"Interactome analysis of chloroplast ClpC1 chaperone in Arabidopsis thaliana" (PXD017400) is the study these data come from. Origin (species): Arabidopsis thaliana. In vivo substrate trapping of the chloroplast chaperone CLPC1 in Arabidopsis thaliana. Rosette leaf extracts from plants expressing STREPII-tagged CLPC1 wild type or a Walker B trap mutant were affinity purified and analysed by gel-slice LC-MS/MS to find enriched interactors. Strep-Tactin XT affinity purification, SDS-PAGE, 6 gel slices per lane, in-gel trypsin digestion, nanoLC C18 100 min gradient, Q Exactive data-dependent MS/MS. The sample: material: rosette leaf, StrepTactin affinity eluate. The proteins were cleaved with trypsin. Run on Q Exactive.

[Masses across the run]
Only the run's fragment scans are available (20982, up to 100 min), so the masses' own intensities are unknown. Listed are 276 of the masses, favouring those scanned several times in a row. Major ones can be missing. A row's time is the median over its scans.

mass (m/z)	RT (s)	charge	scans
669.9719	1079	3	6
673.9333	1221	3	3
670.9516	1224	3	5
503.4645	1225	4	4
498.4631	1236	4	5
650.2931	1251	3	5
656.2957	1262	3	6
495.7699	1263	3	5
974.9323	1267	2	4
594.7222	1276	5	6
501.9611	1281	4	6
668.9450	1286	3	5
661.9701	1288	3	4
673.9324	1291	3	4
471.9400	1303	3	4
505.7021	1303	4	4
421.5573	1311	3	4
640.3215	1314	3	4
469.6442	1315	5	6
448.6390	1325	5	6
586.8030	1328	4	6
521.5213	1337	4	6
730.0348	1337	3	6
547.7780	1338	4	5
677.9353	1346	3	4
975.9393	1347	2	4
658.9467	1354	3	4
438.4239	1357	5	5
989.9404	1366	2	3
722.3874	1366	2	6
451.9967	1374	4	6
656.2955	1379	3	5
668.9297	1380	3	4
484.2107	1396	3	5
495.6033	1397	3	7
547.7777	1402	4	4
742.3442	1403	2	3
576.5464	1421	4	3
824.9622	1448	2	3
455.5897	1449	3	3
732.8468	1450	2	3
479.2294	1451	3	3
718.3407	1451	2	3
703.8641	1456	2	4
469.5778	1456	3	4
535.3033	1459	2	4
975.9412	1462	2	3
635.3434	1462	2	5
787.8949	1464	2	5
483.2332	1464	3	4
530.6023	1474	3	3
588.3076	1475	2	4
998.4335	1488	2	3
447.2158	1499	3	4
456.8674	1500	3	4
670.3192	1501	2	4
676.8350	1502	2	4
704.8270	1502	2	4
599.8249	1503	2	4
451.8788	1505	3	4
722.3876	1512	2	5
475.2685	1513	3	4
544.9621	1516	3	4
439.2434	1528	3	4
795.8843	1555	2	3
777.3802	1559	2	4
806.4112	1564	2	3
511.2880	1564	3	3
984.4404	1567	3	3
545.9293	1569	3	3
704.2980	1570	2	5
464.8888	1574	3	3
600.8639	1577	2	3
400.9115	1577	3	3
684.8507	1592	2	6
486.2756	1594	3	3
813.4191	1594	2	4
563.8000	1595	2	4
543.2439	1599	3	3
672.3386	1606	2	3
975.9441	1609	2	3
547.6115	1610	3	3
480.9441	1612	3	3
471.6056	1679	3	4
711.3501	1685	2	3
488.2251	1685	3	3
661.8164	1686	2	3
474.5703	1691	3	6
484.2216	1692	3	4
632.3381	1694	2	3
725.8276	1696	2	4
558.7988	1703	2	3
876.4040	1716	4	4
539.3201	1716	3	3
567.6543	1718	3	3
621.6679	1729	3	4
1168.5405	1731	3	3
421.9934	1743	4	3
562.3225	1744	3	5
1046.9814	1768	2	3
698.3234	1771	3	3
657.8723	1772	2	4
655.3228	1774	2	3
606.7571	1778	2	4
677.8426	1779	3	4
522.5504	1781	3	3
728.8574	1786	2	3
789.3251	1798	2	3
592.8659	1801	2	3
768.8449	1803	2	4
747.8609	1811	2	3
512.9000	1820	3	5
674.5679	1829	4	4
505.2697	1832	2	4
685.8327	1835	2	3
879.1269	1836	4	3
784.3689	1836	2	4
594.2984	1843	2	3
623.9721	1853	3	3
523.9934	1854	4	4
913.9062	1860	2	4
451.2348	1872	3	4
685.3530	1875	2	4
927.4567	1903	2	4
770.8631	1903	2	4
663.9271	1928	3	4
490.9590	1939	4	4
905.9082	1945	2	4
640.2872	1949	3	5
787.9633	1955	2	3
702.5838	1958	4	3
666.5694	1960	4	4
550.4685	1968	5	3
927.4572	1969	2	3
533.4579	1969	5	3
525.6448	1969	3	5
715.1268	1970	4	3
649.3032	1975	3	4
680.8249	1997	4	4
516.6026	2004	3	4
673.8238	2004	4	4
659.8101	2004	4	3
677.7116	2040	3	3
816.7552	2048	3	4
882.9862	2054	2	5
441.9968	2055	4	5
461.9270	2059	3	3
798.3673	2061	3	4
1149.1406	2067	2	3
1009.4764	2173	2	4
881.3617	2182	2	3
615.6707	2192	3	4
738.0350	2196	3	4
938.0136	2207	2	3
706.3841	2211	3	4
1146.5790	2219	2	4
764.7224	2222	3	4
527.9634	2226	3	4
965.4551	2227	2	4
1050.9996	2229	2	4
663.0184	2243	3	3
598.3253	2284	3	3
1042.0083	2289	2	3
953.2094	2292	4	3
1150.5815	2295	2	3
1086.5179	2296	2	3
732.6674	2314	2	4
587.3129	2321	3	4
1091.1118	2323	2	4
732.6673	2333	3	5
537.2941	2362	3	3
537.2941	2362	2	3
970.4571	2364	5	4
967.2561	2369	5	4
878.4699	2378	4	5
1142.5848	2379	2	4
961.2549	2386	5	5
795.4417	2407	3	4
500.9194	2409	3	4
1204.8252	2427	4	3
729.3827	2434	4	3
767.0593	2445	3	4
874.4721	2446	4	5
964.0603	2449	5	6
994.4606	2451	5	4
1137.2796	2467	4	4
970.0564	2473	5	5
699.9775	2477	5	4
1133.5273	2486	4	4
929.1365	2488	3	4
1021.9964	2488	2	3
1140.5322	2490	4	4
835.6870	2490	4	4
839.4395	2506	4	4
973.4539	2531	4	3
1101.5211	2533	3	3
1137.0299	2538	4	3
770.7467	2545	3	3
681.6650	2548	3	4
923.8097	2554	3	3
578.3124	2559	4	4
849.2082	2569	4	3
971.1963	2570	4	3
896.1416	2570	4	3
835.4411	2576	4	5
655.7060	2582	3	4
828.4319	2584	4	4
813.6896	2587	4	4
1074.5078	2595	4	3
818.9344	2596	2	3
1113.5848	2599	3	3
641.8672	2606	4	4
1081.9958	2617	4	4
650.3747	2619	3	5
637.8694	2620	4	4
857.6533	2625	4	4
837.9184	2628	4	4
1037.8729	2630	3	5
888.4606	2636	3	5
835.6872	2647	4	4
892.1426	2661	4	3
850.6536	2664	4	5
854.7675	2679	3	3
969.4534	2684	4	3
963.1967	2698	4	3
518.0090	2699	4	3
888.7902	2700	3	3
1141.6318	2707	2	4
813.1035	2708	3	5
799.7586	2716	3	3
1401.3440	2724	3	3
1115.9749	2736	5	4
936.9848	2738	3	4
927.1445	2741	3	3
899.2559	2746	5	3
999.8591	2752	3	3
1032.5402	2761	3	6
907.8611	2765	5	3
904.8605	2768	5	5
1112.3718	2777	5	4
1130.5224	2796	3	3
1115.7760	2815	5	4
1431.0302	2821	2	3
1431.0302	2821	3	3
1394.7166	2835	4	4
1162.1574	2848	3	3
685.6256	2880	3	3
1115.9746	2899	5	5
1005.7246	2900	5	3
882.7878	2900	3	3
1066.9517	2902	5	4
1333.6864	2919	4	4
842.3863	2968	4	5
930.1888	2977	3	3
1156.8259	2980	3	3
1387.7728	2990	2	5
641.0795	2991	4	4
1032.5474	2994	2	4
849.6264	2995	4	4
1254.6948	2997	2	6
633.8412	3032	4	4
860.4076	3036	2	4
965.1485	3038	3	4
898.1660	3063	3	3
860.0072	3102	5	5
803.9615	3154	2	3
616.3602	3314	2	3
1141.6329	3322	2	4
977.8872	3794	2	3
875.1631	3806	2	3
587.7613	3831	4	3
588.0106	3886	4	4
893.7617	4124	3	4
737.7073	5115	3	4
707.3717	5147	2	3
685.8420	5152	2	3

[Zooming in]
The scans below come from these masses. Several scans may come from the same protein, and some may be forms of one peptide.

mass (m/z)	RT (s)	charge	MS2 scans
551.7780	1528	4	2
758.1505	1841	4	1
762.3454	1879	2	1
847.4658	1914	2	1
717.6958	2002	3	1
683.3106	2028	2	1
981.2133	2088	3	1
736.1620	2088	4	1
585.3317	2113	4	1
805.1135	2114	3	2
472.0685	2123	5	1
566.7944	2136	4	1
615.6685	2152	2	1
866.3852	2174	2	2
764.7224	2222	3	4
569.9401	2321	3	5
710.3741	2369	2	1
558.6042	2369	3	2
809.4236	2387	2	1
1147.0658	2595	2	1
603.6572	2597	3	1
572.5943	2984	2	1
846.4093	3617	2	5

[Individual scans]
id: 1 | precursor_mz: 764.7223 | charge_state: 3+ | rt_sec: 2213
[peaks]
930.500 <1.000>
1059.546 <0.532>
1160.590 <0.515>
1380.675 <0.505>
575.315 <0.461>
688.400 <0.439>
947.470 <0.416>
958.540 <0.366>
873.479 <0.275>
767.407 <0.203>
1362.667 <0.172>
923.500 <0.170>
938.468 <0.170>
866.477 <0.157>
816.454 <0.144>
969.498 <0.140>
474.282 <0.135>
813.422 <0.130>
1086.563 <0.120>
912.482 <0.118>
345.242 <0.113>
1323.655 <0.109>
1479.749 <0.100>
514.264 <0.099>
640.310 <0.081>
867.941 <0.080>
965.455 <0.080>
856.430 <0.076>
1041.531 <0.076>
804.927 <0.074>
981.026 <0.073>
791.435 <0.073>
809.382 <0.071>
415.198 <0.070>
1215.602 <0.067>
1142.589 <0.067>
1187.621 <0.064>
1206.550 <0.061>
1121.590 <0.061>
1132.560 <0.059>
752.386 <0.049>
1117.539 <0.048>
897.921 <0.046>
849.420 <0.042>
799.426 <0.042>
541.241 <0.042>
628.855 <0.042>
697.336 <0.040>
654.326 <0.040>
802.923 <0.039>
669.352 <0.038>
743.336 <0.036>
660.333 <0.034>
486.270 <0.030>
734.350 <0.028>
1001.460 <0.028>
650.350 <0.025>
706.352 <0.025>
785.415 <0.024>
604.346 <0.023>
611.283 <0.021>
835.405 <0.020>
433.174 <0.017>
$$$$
Suggested sequence: [Formyl]-LIGSPPGYVGYTEGGQLTEAVR
ID confidence: 60%
Source protein: Chaperone protein ClpC1, chloroplastic (CLPC1, Q9FI56) (or a close relative), if the peptide is right
Peaks accounted for: 575.315 y5, 688.400 y6, 816.454 y7, 873.479 y8, 930.500 y9, 1059.546 y10, 1160.590 y11, 1323.655 y12, 1380.675 y13, 1479.749 y14, 947.470 y18²⁺, 650.350 b7, 813.422 b8, 912.482 b9, 969.498 b10, 1132.560 b11, 1362.667 b13, 799.426 y7-NH3, 1041.531 y10-H2O, 1142.589 y11-H2O, 938.468 y18-H2O²⁺, 1215.602 b12-H2O, 785.415 a8, 415.198 PPGY internal, 514.264 PPGYV internal

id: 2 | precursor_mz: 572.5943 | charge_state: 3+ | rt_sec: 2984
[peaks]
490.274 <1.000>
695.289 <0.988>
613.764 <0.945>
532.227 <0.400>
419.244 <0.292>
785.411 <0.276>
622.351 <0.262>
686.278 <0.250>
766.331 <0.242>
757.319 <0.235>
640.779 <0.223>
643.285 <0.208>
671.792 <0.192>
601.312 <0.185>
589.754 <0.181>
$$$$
Suggested sequence: ALAAYYFGSEEAMIR, carrying an aluminium ion in place of three protons (+23.958 Da) at an undetermined site
ID confidence: 40%
Source protein: Chaperone protein ClpC1, chloroplastic (CLPC1, Q9FI56) (or a close relative), if the peptide is right
Peaks accounted for: 419.244 y3, 643.285 y5, 532.227 y9²⁺, 613.764 y10²⁺, 695.289 y11²⁺, 766.331 y13²⁺, 490.274 b5, 686.278 y11-H2O²⁺, 757.319 y13-H2O²⁺

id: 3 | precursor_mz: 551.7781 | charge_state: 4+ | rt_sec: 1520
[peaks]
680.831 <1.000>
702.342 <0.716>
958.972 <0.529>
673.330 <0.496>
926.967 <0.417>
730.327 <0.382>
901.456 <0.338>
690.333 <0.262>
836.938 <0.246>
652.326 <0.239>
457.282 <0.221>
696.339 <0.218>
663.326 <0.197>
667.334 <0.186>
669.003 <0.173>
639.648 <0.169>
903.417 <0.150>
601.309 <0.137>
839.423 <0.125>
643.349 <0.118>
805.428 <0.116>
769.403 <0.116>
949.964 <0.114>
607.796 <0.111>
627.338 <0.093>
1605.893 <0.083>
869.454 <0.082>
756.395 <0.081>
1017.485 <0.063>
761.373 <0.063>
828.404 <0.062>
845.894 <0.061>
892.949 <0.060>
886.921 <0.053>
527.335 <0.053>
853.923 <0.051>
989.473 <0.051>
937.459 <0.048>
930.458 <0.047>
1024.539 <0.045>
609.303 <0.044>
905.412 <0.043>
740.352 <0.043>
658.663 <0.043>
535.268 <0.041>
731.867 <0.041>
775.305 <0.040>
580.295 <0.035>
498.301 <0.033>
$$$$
Suggested sequence: VSTDESDRLLK[Carbamidomethyl]M[Oxidation]EETLHK
ID confidence: 65%
Not ruled out: VSTDESD[Carbamidomethyl]RLLKM[Oxidation]EETLHK [5%]
Localization is not certain.
Source protein: Chaperone protein ClpC1, chloroplastic (CLPC1, Q9FI56), if the peptide is right
Fragments explained for the leading candidate: 498.301 y4, 627.338 y5, 756.395 y6, 903.417 y7, 601.309 y9²⁺, 836.938 y13²⁺, 901.456 y14²⁺, 958.972 y15²⁺, 639.648 y15³⁺, 673.330 y16³⁺, 702.342 y17³⁺, 839.423 y7-CH4SO, 1024.539 y8-CH4SO, 869.454 y14-CH4SO²⁺, 892.949 y14-NH3²⁺, 926.967 y15-CH4SO²⁺, 949.964 y15-H2O²⁺

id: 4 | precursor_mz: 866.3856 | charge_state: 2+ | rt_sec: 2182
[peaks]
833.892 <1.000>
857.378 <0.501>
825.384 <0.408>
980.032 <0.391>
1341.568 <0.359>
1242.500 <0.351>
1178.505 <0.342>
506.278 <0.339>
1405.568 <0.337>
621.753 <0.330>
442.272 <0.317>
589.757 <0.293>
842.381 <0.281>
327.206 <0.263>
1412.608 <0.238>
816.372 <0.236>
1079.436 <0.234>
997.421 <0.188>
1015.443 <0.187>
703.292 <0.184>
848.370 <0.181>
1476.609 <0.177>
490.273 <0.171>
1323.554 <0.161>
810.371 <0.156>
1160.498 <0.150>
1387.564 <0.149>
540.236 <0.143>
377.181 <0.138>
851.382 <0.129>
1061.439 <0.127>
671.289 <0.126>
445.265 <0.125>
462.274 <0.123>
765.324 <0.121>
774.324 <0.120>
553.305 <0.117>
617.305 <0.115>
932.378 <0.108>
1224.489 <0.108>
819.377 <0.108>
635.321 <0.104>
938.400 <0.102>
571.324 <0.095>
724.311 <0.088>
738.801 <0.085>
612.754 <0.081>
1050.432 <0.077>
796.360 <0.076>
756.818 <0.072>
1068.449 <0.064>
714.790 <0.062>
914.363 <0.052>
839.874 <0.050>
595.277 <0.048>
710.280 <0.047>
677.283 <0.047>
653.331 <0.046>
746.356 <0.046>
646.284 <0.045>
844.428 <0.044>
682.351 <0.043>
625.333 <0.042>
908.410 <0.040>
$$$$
Suggested sequence: ALAAYYFGSEEAM[Oxidation]IR with an aluminium ion in place of three protons (+23.958 Da) (unlocalised)
ID confidence: 90%
Source protein: Chaperone protein ClpC1, chloroplastic (CLPC1, Q9FI56) (or a close relative)
Peaks accounted for: 506.278 y4, 635.321 y5, 932.378 y8, 1079.436 y9, 1242.500 y10, 621.753 y10²⁺, 1405.568 y11, 703.292 y11²⁺, 1476.609 y12, 738.801 y12²⁺, 774.324 y13²⁺, 327.206 b4, 490.273 b5, 653.331 b6, 571.324 y5-CH4SO, 617.305 y5-H2O, 914.363 y8-H2O, 1015.443 y9-CH4SO, 1061.439 y9-H2O, 1178.505 y10-CH4SO, 1224.489 y10-H2O, 589.757 y10-CH4SO²⁺, 612.754 y10-H2O²⁺, 1341.568 y11-CH4SO, 1387.564 y11-H2O, 671.289 y11-CH4SO²⁺, 1412.608 y12-CH4SO, 765.324 y13-H2O²⁺, 462.274 a5, 625.333 a6, 857.378 prec-H2O²⁺

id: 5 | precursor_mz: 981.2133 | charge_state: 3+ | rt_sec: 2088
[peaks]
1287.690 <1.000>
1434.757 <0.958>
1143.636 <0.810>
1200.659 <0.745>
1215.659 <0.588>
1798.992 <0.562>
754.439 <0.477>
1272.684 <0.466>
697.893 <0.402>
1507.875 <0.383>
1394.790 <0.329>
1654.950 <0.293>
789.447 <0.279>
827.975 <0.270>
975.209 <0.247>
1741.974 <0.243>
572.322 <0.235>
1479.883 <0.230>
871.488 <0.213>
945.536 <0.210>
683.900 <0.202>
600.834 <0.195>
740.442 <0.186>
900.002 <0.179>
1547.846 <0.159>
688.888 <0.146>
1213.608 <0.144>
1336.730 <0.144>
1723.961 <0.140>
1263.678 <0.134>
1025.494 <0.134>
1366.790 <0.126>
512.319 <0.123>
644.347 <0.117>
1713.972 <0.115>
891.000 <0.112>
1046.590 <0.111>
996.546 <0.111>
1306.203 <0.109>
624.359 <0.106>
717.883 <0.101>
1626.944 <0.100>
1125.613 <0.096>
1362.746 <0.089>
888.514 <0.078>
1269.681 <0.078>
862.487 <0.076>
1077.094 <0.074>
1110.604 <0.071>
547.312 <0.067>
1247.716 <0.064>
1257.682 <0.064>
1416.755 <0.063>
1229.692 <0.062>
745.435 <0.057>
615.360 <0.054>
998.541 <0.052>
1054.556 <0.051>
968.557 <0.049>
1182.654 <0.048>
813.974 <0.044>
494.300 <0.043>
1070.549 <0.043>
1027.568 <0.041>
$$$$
Suggested sequence: VGLKNPNRPIASFIFSGPTGVGK[Carbamidomethyl]SELAK
ID confidence: 70%
Source protein: Chaperone protein ClpC1, chloroplastic (CLPC1, Q9FI56) (or a close relative), if the peptide is right
Peaks accounted for: 547.312 y5, 789.447 y7, 888.514 y8, 945.536 y9, 1046.590 y10, 1143.636 y11, 572.322 y11²⁺, 1200.659 y12, 600.834 y12²⁺, 1287.690 y13, 644.347 y13²⁺, 1434.757 y14, 717.883 y14²⁺, 1547.846 y15, 1215.659 y23²⁺, 1272.684 y24²⁺, 1336.730 y25²⁺, 512.319 b5, 1247.716 b12, 624.359 b12²⁺, 1394.790 b13, 697.893 b13²⁺, 1507.875 b14, 754.439 b14²⁺, 1654.950 b15, 827.975 b15²⁺, 1741.974 b16, 871.488 b16²⁺, 1798.992 b17, 900.002 b17²⁺, 1027.568 b20²⁺, 1077.094 b21²⁺, 1306.203 b25²⁺, 1362.746 b26²⁺, 1182.654 y12-H2O, 1269.681 y13-H2O, 1416.755 y14-H2O, 1263.678 y24-H2O²⁺, 862.487 b8-NH3, 615.360 b12-H2O²⁺, 688.888 b13-H2O²⁺, 745.435 b14-H2O²⁺, 1723.961 b16-H2O, 891.000 b17-H2O²⁺, 1366.790 a13, 1479.883 a14, 1626.944 a15, 1713.972 a16, 975.209 prec-H2O³⁺

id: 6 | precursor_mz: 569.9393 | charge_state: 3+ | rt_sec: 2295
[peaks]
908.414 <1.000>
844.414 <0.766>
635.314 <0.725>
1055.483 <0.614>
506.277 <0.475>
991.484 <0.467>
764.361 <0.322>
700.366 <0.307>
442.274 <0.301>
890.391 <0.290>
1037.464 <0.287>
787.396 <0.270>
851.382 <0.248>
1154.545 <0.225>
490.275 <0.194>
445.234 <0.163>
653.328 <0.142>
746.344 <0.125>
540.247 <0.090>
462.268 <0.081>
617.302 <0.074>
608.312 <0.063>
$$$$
Against scan 4, this peptide measures about 23.96 Da lighter. Shared peaks include that scan's b5, b6, y4 and y5. Shifted by that mass: that scan's y8 to 908.414, y9 to 1055.483.
Suggested sequence: ALAAYYFGSEEAM[Oxidation]IR
ID confidence: 99%
Source protein: Chaperone protein ClpC1, chloroplastic (CLPC1, Q9FI56) (or a close relative)
Peaks accounted for: 506.277 y4, 635.314 y5, 764.361 y6, 851.382 y7, 908.414 y8, 1055.483 y9, 490.275 b5, 653.328 b6, 442.274 y4-CH4SO, 617.302 y5-H2O, 700.366 y6-CH4SO, 746.344 y6-H2O, 787.396 y7-CH4SO, 844.414 y8-CH4SO, 890.391 y8-H2O, 991.484 y9-CH4SO, 1037.464 y9-H2O, 1154.545 y10-CH4SO, 462.268 a5

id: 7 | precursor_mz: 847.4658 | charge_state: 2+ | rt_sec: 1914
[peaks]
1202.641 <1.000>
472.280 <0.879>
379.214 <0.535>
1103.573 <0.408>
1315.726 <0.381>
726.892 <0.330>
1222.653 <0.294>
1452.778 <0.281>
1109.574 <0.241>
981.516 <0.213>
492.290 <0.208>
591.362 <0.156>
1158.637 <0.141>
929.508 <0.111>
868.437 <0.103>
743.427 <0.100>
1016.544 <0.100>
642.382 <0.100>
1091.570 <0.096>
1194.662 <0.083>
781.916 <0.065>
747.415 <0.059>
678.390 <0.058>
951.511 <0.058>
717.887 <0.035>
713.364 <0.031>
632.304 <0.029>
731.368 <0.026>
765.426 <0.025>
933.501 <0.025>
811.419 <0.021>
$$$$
Suggested sequence: IQHIVSSWTGIPVEK
ID confidence: 99%
Source protein: Chaperone protein ClpC1, chloroplastic (CLPC1, Q9FI56)
Peaks accounted for: 472.280 y4, 642.382 y6, 743.427 y7, 929.508 y8, 1016.544 y9, 1103.573 y10, 1202.641 y11, 1315.726 y12, 1452.778 y13, 726.892 y13²⁺, 379.214 b3, 492.290 b4, 591.362 b5, 678.390 b6, 765.426 b7, 951.511 b8, 1109.574 b10, 1222.653 b11, 717.887 y13-H2O²⁺, 781.916 y14-H2O²⁺, 747.415 b7-H2O, 933.501 b8-H2O, 1091.570 b10-H2O, 1194.662 a11

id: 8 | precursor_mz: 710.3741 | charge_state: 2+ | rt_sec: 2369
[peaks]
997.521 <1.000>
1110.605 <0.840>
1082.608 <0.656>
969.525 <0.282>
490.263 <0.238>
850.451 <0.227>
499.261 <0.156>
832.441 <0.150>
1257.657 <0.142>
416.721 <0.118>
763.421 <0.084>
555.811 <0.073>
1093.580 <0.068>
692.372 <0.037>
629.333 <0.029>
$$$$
Suggested sequence: NPNRPIASFIFSG
ID confidence: 99%
Source protein: Chaperone protein ClpC1, chloroplastic (CLPC1, Q9FI56) (or a close relative)
Peaks accounted for: 692.372 b6, 763.421 b7, 850.451 b8, 997.521 b9, 499.261 b9²⁺, 1110.605 b10, 555.811 b10²⁺, 1257.657 b11, 629.333 b11²⁺, 832.441 b8-H2O, 416.721 b8-H2O²⁺, 490.263 b9-H2O²⁺, 1093.580 b10-NH3, 969.525 a9, 1082.608 a10

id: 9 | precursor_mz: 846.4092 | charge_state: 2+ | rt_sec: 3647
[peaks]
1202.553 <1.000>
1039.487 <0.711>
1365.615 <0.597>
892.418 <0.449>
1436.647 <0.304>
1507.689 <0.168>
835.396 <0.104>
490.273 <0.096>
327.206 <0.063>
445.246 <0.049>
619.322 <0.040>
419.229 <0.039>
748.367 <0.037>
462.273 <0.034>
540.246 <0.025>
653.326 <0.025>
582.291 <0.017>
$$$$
Compared with scan 6, this peptide measures about 15.99 Da lighter. The peaks in common include scan 6's b5 and b6. Shifted by that mass: that scan's y5 to 619.322, y6 to 748.367, y7 to 835.396, y8 to 892.418, y9 to 1039.487.
Suggested sequence: ALAAYYFGSEEAMIR
ID confidence: 99%
Source protein: Chaperone protein ClpC1, chloroplastic (CLPC1, Q9FI56) (or a close relative)
Peaks accounted for: 619.322 y5, 748.367 y6, 835.396 y7, 892.418 y8, 1039.487 y9, 1365.615 y11, 1436.647 y12, 1507.689 y13, 327.206 b4, 490.273 b5, 653.326 b6, 462.273 a5, 419.229 LAAY internal

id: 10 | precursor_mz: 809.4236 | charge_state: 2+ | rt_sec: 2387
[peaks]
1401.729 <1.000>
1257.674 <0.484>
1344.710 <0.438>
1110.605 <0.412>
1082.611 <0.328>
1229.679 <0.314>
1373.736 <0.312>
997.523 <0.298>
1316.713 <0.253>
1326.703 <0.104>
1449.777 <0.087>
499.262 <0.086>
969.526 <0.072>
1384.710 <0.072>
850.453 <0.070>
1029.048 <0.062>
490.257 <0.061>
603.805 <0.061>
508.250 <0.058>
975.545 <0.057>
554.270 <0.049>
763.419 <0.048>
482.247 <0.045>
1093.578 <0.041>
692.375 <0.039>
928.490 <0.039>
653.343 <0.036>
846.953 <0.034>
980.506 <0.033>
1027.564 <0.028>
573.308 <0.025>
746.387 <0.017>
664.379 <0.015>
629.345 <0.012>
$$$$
Relative to scan 8, the neutral mass is about 198.10 Da heavier. Shared peaks include that scan's b6, b7, b8, b9, b9²⁺, b10, b11 and b11²⁺.
Suggested sequence: NPNRPIASFIFSGPT
ID confidence: 99%
Source protein: Chaperone protein ClpC1, chloroplastic (CLPC1, Q9FI56) (or a close relative)
Peaks accounted for: 482.247 b4, 692.375 b6, 763.419 b7, 850.453 b8, 997.523 b9, 499.262 b9²⁺, 1110.605 b10, 1257.674 b11, 629.345 b11²⁺, 1344.710 b12, 1401.729 b13, 746.387 b7-NH3, 980.506 b9-NH3, 490.257 b9-H2O²⁺, 1093.578 b10-NH3, 1326.703 b12-H2O, 1384.710 b13-NH3, 969.526 a9, 1082.611 a10, 1229.679 a11, 1316.713 a12, 1373.736 a13

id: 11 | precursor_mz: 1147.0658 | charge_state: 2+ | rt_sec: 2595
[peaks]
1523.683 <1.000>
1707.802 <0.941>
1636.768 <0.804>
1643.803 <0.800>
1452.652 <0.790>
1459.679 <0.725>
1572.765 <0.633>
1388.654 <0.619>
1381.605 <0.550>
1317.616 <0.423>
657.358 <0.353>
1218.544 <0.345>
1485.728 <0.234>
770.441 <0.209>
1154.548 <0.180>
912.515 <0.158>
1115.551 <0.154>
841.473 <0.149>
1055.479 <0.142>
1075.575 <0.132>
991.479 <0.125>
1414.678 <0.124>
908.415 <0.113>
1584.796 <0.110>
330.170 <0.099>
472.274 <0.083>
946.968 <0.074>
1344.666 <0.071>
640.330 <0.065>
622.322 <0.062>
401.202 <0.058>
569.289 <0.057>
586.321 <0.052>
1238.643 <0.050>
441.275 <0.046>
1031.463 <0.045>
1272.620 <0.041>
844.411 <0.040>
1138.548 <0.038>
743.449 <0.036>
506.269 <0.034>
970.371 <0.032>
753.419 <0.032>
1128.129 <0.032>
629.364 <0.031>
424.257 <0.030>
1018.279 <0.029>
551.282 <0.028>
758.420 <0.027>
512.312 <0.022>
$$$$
Against scan 6, this peptide measures about 585.32 Da heavier. The peaks in common include scan 6's y4, y8 and y9. Shifted by that mass: that scan's b5 to 1075.575 (b10 here), b6 to 1238.643 (b11 here).
Suggested sequence: SELAK[Carbamidomethyl]ALAAYYFGSEEAM[Oxidation]IR
ID confidence: 90%
Source protein: Chaperone protein ClpC1, chloroplastic (CLPC1, Q9FI56) (or a close relative)
Peaks accounted for: 506.269 y4, 908.415 y8, 1055.479 y9, 1218.544 y10, 1381.605 y11, 1452.652 y12, 1523.683 y13, 1636.768 y14, 1707.802 y15, 946.968 y16²⁺, 330.170 b3, 401.202 b4, 586.321 b5, 657.358 b6, 770.441 b7, 841.473 b8, 912.515 b9, 1075.575 b10, 1238.643 b11, 844.411 y8-CH4SO, 991.479 y9-CH4SO, 1154.548 y10-CH4SO, 1317.616 y11-CH4SO, 1388.654 y12-CH4SO, 1459.679 y13-CH4SO, 1572.765 y14-CH4SO, 1643.803 y15-CH4SO, 569.289 b5-NH3, 640.330 b6-NH3, 753.419 b7-NH3, 629.364 a6, 1138.548 prec-NH3²⁺

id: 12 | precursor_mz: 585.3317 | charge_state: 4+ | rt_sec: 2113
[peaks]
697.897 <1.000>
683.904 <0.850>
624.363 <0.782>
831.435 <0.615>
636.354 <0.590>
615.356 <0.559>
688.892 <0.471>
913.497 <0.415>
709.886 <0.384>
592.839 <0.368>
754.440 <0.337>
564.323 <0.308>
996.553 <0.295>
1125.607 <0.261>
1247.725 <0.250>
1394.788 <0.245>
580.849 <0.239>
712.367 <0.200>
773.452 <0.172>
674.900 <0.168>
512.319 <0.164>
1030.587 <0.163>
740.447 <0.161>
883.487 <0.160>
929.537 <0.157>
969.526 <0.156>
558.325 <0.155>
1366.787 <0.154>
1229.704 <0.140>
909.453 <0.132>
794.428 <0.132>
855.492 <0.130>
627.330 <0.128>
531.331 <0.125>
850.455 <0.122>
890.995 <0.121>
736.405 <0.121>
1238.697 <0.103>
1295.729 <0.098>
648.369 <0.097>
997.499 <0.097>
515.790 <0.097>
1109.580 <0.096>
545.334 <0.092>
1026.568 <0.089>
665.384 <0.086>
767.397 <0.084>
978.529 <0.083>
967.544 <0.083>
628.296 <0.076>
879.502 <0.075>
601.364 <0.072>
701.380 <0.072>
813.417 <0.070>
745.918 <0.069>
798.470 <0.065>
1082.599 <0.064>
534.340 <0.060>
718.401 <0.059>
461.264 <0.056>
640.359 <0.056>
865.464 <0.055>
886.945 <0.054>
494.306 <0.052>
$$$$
Suggested sequence: VGLKNPNRPIASFIFS[Dehydrated]GPTGVGK
ID confidence: 85%
Source protein: Chaperone protein ClpC1, chloroplastic (CLPC1, Q9FI56) (or a close relative)
Peaks accounted for: 558.325 y6, 831.435 y9, 865.464 y17²⁺, 512.319 b5, 545.334 b10²⁺, 580.849 b11²⁺, 1247.725 b12, 624.363 b12²⁺, 1394.788 b13, 697.897 b13²⁺, 754.440 b14²⁺, 890.995 b17²⁺, 813.417 y9-H2O, 1082.599 y21-H2O²⁺, 494.306 b5-H2O, 1229.704 b12-H2O, 688.892 b13-H2O²⁺, 745.918 b14-NH3²⁺, 1366.787 a13

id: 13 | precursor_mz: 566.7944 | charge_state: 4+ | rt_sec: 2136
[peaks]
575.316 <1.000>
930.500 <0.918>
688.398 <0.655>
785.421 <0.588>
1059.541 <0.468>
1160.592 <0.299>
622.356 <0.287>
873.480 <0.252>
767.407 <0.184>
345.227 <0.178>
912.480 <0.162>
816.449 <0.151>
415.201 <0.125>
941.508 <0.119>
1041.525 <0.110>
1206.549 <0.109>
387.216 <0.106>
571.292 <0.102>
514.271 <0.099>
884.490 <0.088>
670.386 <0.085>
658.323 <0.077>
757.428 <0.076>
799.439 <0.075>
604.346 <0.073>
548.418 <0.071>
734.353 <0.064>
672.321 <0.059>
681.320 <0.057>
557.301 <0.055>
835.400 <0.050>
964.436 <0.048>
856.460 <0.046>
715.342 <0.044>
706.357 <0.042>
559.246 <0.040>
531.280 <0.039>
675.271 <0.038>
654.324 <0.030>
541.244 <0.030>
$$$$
Suggested sequence: LIGSPPGYVGYTEGGQLTEAVR
ID confidence: 99%
Source protein: Chaperone protein ClpC1, chloroplastic (CLPC1, Q9FI56) (or a close relative)
Peaks accounted for: 345.227 y3, 575.316 y5, 688.398 y6, 816.449 y7, 873.480 y8, 930.500 y9, 1059.541 y10, 1160.592 y11, 622.356 b7, 785.421 b8, 884.490 b9, 941.508 b10, 557.301 y5-H2O, 670.386 y6-H2O, 799.439 y7-NH3, 856.460 y8-NH3, 912.480 y9-H2O, 1041.525 y10-H2O, 604.346 b7-H2O, 767.407 b8-H2O, 757.428 a8, 415.201 PPGY internal

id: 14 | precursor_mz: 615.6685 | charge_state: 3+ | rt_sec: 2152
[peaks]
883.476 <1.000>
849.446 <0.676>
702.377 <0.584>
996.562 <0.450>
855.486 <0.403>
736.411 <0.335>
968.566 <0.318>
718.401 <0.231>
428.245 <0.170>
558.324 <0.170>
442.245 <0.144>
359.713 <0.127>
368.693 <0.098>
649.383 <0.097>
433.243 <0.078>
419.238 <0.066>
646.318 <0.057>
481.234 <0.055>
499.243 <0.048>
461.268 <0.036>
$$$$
Suggested sequence: PNRPIASFIFSGPTGVGK
ID confidence: 90%
Source protein: Chaperone protein ClpC1, chloroplastic (CLPC1, Q9FI56) (or a close relative)
Peaks accounted for: 461.268 y5, 558.324 y6, 702.377 y8, 849.446 y9, 649.383 b6, 736.411 b7, 883.476 b8, 442.245 b8²⁺, 996.562 b9, 718.401 b7-H2O, 433.243 b8-H2O²⁺, 855.486 a8, 968.566 a9

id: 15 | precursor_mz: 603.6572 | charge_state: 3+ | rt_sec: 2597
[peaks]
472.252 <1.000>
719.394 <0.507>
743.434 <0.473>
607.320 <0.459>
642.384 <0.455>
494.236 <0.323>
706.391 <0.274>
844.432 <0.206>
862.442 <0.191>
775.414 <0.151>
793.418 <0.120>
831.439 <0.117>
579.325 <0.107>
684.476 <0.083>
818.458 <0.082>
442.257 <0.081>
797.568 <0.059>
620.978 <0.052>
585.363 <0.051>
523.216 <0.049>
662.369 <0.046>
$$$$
Against scan 7, the neutral mass is about 115.03 Da heavier. The peaks in common include scan 7's y6 and y7. Shifted by that mass: scan 7's b3 to 494.236 (b4 here), b4 to 607.320 (b5 here), b5 to 706.391 (b6 here), b6 to 793.418 (b7 here).
Suggested sequence: DIQHIVSSWTGIPVEK
ID confidence: 90%
Source protein: Chaperone protein ClpC1, chloroplastic (CLPC1, Q9FI56)
Peaks accounted for: 585.363 y5, 642.384 y6, 743.434 y7, 494.236 b4, 607.320 b5, 706.391 b6, 793.418 b7, 775.414 b7-H2O, 862.442 b8-H2O, 579.325 a5

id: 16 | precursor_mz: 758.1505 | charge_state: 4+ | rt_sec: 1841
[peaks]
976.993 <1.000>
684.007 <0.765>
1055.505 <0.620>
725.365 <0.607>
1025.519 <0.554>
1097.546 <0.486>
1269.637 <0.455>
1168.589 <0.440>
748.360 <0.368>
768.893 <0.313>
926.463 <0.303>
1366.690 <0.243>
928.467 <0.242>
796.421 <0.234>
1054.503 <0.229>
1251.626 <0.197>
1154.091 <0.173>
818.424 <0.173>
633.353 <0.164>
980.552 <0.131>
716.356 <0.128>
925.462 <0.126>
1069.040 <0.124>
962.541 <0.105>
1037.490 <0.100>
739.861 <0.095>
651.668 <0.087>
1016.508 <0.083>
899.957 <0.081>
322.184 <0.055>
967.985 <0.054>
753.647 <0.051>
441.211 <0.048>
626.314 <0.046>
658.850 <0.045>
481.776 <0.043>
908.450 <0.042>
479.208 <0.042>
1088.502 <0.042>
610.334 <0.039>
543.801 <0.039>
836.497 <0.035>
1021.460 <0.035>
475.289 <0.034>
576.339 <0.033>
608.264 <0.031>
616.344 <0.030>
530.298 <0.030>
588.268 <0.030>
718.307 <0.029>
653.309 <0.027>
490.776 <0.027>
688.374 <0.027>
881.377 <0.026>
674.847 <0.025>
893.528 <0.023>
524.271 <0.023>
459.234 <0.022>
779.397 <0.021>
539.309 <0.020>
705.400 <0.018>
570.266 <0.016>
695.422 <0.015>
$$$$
Suggested sequence: HTVSK[Carbamidomethyl]LIGSPPGYVGYTEGGQLTEAVRR
ID confidence: 30%
Source protein: Chaperone protein ClpC1, chloroplastic (CLPC1, Q9FI56) (or a close relative), if the peptide is right
Peaks accounted for: 543.801 y10²⁺, 658.850 y12²⁺, 768.893 y14²⁺, 818.424 y15²⁺, 899.957 y16²⁺, 928.467 y17²⁺, 976.993 y18²⁺, 651.668 y18³⁺, 1025.519 y19²⁺, 684.007 y19³⁺, 1069.040 y20²⁺, 1097.546 y21²⁺, 1154.091 y22²⁺, 610.334 b5, 836.497 b7, 893.528 b8, 980.552 b9, 490.776 b9²⁺, 539.309 b10²⁺, 616.344 b12²⁺, 967.985 y18-H2O²⁺, 1016.508 y19-H2O²⁺, 705.400 b6-H2O, 962.541 b9-H2O, 481.776 b9-H2O²⁺, 530.298 b10-H2O²⁺, 753.647 prec-H2O⁴⁺

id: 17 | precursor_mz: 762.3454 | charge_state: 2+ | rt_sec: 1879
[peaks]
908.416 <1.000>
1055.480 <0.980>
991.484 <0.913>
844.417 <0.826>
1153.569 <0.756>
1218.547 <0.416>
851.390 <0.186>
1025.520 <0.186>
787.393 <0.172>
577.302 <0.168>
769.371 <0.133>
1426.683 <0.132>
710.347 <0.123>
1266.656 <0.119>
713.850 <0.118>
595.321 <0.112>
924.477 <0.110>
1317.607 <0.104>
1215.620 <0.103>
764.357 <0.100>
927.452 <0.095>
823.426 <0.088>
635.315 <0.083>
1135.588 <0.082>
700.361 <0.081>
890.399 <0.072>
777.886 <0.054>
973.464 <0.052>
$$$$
Against scan 6, the neutral mass is about 184.12 Da lighter. Recurring here: scan 6's y5, y6, y7, y8 and y9.
Suggested sequence: AAYYFGSEEAM[Oxidation]IR
ID confidence: 99%
Source protein: Chaperone protein ClpC1, chloroplastic (CLPC1, Q9FI56) (or a close relative)
Peaks accounted for: 635.315 y5, 764.357 y6, 851.390 y7, 908.416 y8, 1055.480 y9, 1218.547 y10, 700.361 y6-CH4SO, 787.393 y7-CH4SO, 844.417 y8-CH4SO, 890.399 y8-H2O, 991.484 y9-CH4SO, 1317.607 y11-CH4SO

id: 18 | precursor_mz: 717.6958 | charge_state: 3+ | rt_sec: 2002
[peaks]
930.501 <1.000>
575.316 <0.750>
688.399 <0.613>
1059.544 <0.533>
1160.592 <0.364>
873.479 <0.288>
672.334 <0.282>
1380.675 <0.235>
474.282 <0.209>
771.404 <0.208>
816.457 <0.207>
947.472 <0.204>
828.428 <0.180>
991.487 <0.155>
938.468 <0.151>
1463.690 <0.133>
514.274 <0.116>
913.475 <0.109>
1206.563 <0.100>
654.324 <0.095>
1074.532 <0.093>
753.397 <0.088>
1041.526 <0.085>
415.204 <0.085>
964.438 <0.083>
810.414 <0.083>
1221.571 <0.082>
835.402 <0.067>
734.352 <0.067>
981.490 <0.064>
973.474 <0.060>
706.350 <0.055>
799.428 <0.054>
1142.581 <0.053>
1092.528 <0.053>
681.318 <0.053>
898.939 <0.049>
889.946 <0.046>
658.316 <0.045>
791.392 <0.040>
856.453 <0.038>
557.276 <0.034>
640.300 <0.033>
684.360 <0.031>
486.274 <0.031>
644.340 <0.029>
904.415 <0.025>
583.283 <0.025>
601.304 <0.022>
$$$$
Relative to scan 13, this peptide measures about 113.08 Da lighter. Shared peaks include that scan's y5, y6, y7, y8, y9, y10 and y11. Moved by the same mass: scan 13's b8 to 672.334 (b7 here), b9 to 771.404 (b8 here), b10 to 828.428 (b9 here).
Suggested sequence: IGSPPGYVGYTEGGQLTEAVR
ID confidence: 99%
Source protein: Chaperone protein ClpC1, chloroplastic (CLPC1, Q9FI56) (or a close relative)
Peaks accounted for: 575.316 y5, 688.399 y6, 816.457 y7, 873.479 y8, 930.501 y9, 1059.544 y10, 1160.592 y11, 1380.675 y13, 898.939 y17²⁺, 947.472 y18²⁺, 672.334 b7, 771.404 b8, 828.428 b9, 991.487 b10, 1092.528 b11, 1221.571 b12, 1463.690 b15, 799.428 y7-NH3, 856.453 y8-NH3, 913.475 y9-NH3, 1041.526 y10-H2O, 1142.581 y11-H2O, 889.946 y17-H2O²⁺, 938.468 y18-H2O²⁺, 654.324 b7-H2O, 753.397 b8-H2O, 810.414 b9-H2O, 973.474 b10-H2O, 1074.532 b11-H2O, 644.340 a7

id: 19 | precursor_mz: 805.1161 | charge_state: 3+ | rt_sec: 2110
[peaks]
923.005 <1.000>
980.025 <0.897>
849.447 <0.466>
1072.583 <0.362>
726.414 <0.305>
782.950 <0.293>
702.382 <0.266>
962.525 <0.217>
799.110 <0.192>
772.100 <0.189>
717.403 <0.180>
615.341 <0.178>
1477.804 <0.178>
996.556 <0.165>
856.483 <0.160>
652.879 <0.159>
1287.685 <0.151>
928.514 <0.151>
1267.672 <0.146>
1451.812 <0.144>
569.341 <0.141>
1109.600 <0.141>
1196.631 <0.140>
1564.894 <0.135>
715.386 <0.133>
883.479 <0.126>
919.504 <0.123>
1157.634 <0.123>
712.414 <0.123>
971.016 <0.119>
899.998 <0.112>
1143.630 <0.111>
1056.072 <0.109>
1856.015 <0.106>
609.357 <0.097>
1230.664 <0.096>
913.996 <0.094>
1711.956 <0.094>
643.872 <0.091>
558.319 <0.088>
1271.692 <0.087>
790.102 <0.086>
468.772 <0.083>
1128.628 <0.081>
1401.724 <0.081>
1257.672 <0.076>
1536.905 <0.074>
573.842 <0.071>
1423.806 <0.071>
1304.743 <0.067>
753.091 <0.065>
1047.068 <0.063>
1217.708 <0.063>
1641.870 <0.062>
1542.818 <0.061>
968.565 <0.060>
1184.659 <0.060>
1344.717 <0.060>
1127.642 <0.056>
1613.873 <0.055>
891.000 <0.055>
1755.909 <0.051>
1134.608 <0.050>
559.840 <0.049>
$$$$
Relative to scan 14, the neutral mass is about 568.34 Da heavier. Recurring here: that scan's y6, y8 and y9. Shifted by that mass, divided by the ion's charge: that scan's b6 to 1217.708 (b11 here), b7 to 1304.743 (b12 here), b8 to 1451.812 (b13 here), b8²⁺ to 726.414 (b13²⁺ here), b9 to 1564.894 (b14 here).
Suggested sequence: VGLK[Carbamidomethyl]NPNRPIASFIFSGPTGVGK
ID confidence: 90%
Source protein: Chaperone protein ClpC1, chloroplastic (CLPC1, Q9FI56) (or a close relative)
Peaks accounted for: 558.319 y6, 615.341 y7, 702.382 y8, 849.447 y9, 962.525 y10, 1109.600 y11, 1196.631 y12, 1267.672 y13, 1477.804 y15, 923.005 y18²⁺, 980.025 y19²⁺, 1072.583 y20²⁺, 715.386 y20³⁺, 1157.634 y22²⁺, 569.341 b5, 468.772 b8²⁺, 573.842 b10²⁺, 1217.708 b11, 609.357 b11²⁺, 1304.743 b12, 652.879 b12²⁺, 1451.812 b13, 726.414 b13²⁺, 1564.894 b14, 782.950 b14²⁺, 1711.956 b15, 856.483 b15²⁺, 899.998 b16²⁺, 1856.015 b17, 928.514 b17²⁺, 1056.072 b20²⁺, 913.996 y18-H2O²⁺, 971.016 y19-H2O²⁺, 919.504 b8-NH3, 643.872 b12-H2O²⁺, 717.403 b13-H2O²⁺, 891.000 b16-H2O²⁺, 1047.068 b20-H2O²⁺, 1423.806 a13, 1536.905 a14, 799.110 prec-H2O³⁺

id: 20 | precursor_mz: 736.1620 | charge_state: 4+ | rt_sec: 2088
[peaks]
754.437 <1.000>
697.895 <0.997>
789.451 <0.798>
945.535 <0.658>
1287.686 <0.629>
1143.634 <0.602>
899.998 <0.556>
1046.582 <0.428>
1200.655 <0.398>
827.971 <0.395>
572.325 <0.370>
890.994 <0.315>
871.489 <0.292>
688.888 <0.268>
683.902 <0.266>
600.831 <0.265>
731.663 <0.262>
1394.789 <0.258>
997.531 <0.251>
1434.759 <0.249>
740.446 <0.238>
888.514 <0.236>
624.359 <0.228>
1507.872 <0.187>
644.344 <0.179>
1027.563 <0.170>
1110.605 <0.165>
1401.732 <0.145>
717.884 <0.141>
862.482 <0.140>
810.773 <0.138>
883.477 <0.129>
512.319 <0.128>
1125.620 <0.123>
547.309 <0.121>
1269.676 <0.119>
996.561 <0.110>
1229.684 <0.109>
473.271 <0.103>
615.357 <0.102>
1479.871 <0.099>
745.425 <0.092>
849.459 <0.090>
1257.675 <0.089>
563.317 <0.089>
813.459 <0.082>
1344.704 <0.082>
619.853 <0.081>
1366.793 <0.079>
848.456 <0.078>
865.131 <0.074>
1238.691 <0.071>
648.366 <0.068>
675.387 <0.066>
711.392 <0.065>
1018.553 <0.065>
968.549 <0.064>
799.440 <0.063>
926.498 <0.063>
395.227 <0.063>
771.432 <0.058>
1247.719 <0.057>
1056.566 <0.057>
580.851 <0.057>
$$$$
Suggested sequence: VGLKNPNRPIASFIFSGPTGVGK[Carbamidomethyl]SELAK
ID confidence: 40%
Source protein: Chaperone protein ClpC1, chloroplastic (CLPC1, Q9FI56) (or a close relative), if the peptide is right
Peaks accounted for: 547.309 y5, 789.451 y7, 395.227 y7²⁺, 888.514 y8, 945.535 y9, 473.271 y9²⁺, 1046.582 y10, 1143.634 y11, 572.325 y11²⁺, 1200.655 y12, 600.831 y12²⁺, 1287.686 y13, 644.344 y13²⁺, 1434.759 y14, 717.884 y14²⁺, 810.773 y23³⁺, 711.392 y27⁴⁺, 512.319 b5, 580.851 b11²⁺, 1247.719 b12, 624.359 b12²⁺, 1394.789 b13, 697.895 b13²⁺, 1507.872 b14, 754.437 b14²⁺, 827.971 b15²⁺, 871.489 b16²⁺, 899.998 b17²⁺, 1027.563 b20²⁺, 771.432 y7-H2O, 1125.620 y11-H2O, 563.317 y11-H2O²⁺, 1269.676 y13-H2O, 862.482 b8-NH3, 615.357 b12-H2O²⁺, 688.888 b13-H2O²⁺, 745.425 b14-H2O²⁺, 890.994 b17-H2O²⁺, 1018.553 b20-H2O²⁺, 1366.793 a13, 1479.871 a14, 731.663 prec-H2O⁴⁺

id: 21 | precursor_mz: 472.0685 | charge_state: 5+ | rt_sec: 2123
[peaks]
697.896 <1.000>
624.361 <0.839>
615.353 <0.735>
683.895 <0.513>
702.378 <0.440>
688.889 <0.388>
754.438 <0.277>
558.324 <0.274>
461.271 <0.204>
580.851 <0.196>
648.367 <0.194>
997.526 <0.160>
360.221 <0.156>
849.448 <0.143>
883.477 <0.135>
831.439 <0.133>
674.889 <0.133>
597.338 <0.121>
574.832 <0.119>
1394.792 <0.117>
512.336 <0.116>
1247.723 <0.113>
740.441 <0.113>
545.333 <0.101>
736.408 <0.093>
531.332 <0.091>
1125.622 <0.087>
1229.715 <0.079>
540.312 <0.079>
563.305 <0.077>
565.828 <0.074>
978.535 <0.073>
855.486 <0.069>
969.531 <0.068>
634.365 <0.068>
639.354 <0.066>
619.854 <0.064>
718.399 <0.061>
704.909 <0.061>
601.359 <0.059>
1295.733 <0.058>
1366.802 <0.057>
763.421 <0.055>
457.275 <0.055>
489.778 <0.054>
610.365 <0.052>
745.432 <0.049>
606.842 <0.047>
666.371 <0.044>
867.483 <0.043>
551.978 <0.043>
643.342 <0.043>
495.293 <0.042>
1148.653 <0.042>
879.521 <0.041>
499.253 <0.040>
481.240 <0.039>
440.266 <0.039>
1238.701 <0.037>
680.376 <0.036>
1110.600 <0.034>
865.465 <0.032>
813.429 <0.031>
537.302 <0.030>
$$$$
Compared with scan 19, this peptide measures about 57.02 Da lighter. Shared peaks include scan 19's y6, y7, y8 and y9. Moved by the same mass, divided by the ion's charge: that scan's b8²⁺ to 440.266, b10²⁺ to 545.333, b11²⁺ to 580.851, b12 to 1247.723, b12²⁺ to 624.361.
Suggested sequence: VGLKNPNRPIASFIFSGPTGVGK
ID confidence: 99%
Source protein: Chaperone protein ClpC1, chloroplastic (CLPC1, Q9FI56) (or a close relative)
Peaks accounted for: 360.221 y4, 461.271 y5, 558.324 y6, 615.353 y7, 702.378 y8, 849.448 y9, 879.521 b8, 440.266 b8²⁺, 545.333 b10²⁺, 580.851 b11²⁺, 1247.723 b12, 624.361 b12²⁺, 1394.792 b13, 697.896 b13²⁺, 754.438 b14²⁺, 666.371 b19³⁺, 718.399 b21³⁺, 540.312 y6-H2O, 597.338 y7-H2O, 831.439 y9-H2O, 865.465 y17-H2O²⁺, 495.293 b5-NH3, 1229.715 b12-H2O, 688.889 b13-H2O²⁺, 745.432 b14-H2O²⁺, 1366.802 a13

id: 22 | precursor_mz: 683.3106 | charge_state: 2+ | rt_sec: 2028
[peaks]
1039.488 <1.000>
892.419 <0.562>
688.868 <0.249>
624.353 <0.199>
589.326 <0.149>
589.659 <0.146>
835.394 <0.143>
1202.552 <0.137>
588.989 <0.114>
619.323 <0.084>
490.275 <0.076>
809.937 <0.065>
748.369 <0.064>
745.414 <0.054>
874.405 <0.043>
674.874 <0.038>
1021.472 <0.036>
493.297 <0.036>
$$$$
Against scan 9, this peptide measures about 326.20 Da lighter. Shared peaks include that scan's y5, y6, y7, y8 and y9.
Suggested sequence: YYFGSEEAMIR
ID confidence: 99%
Source protein: Chaperone protein ClpC1, chloroplastic (CLPC1, Q9FI56) (or a close relative)
Peaks accounted for: 619.323 y5, 748.369 y6, 835.394 y7, 892.419 y8, 1039.488 y9, 1202.552 y10, 874.405 y8-H2O, 1021.472 y9-H2O

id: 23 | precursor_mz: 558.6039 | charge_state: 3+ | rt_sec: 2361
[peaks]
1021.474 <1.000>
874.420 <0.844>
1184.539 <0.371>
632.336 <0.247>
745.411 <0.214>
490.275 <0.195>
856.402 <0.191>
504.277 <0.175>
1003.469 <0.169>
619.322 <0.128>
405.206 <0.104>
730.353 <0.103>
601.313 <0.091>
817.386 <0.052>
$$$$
Relative to scan 9, this peptide measures about 18.01 Da lighter. The peaks in common include scan 9's y5. Shifted by that mass: scan 9's y6 to 730.353, y7 to 817.386, y9 to 1021.474.
Suggested sequence: ALAAYYFGSE[Dehydrated]EAMIR
ID confidence: 75%
Not ruled out: ALAAYYFGS[Dehydrated]EEAMIR [10%]; ALAAYYFGSEE[Dehydrated]AMIR [5%]
Localization is not certain.
Source protein: Chaperone protein ClpC1, chloroplastic (CLPC1, Q9FI56) (or a close relative)
Fragments explained for the leading candidate: 619.322 y5, 730.353 y6, 817.386 y7, 1021.474 y9, 1184.539 b11, 601.313 y5-H2O, 856.402 y8-H2O, 1003.469 y9-H2O

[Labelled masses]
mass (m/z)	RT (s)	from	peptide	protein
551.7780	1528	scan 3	VSTDESDRLLK[Carbamidomethyl]M[Oxidation]EETLHK (uncertain)	CLPC1, if the peptide is right
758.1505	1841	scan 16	HTVSK[Carbamidomethyl]LIGSPPGYVGYTEGGQLTEAVRR (only a guess)	CLPC1 (or a close relative), if the peptide is right
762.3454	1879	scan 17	AAYYFGSEEAM[Oxidation]IR	CLPC1 (or a close relative)
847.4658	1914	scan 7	IQHIVSSWTGIPVEK	CLPC1
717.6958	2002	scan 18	IGSPPGYVGYTEGGQLTEAVR	CLPC1 (or a close relative)
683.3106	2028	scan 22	YYFGSEEAMIR	CLPC1 (or a close relative)
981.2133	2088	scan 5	VGLKNPNRPIASFIFSGPTGVGK[Carbamidomethyl]SELAK (uncertain)	CLPC1 (or a close relative), if the peptide is right
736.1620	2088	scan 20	VGLKNPNRPIASFIFSGPTGVGK[Carbamidomethyl]SELAK (only a guess)	CLPC1 (or a close relative), if the peptide is right
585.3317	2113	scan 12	VGLKNPNRPIASFIFS[Dehydrated]GPTGVGK	CLPC1 (or a close relative)
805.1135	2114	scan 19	VGLK[Carbamidomethyl]NPNRPIASFIFSGPTGVGK	CLPC1 (or a close relative)
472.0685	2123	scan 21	VGLKNPNRPIASFIFSGPTGVGK	CLPC1 (or a close relative)
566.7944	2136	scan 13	LIGSPPGYVGYTEGGQLTEAVR	CLPC1 (or a close relative)
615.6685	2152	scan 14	PNRPIASFIFSGPTGVGK	CLPC1 (or a close relative)
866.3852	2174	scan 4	ALAAYYFGSEEAM[Oxidation]IR plus an aluminium ion in place of three protons (+23.958 Da), site not determined	CLPC1 (or a close relative)
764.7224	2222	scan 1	[Formyl]-LIGSPPGYVGYTEGGQLTEAVR (uncertain)	CLPC1 (or a close relative), if the peptide is right
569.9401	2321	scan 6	ALAAYYFGSEEAM[Oxidation]IR	CLPC1 (or a close relative)
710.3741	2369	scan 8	NPNRPIASFIFSG	CLPC1 (or a close relative)
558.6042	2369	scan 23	ALAAYYFGSE[Dehydrated]EAMIR (site uncertain)	CLPC1 (or a close relative)
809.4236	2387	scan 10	NPNRPIASFIFSGPT	CLPC1 (or a close relative)
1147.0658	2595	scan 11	SELAK[Carbamidomethyl]ALAAYYFGSEEAM[Oxidation]IR	CLPC1 (or a close relative)
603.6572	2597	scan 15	DIQHIVSSWTGIPVEK	CLPC1
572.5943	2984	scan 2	ALAAYYFGSEEAMIR + an aluminium ion in place of three protons (+23.958 Da) (site open) (only a guess)	CLPC1 (or a close relative), if the peptide is right
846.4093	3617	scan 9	ALAAYYFGSEEAMIR	CLPC1 (or a close relative)

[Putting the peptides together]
- Scans 4, 6, 7, 8, 9, 10, 11, 12, 13, 14, 15, 17, 18, 19, 21, 22 and 23: 12 peptides of Chaperone protein ClpC1, chloroplastic (CLPC1, Q9FI56). These scans cover residues 575-590, 629-671 and 686-707 of its 929 residues. 10 of the peptides could also come from a close relative. Scans 1, 2, 3, 5, 16 and 20 may belong here too.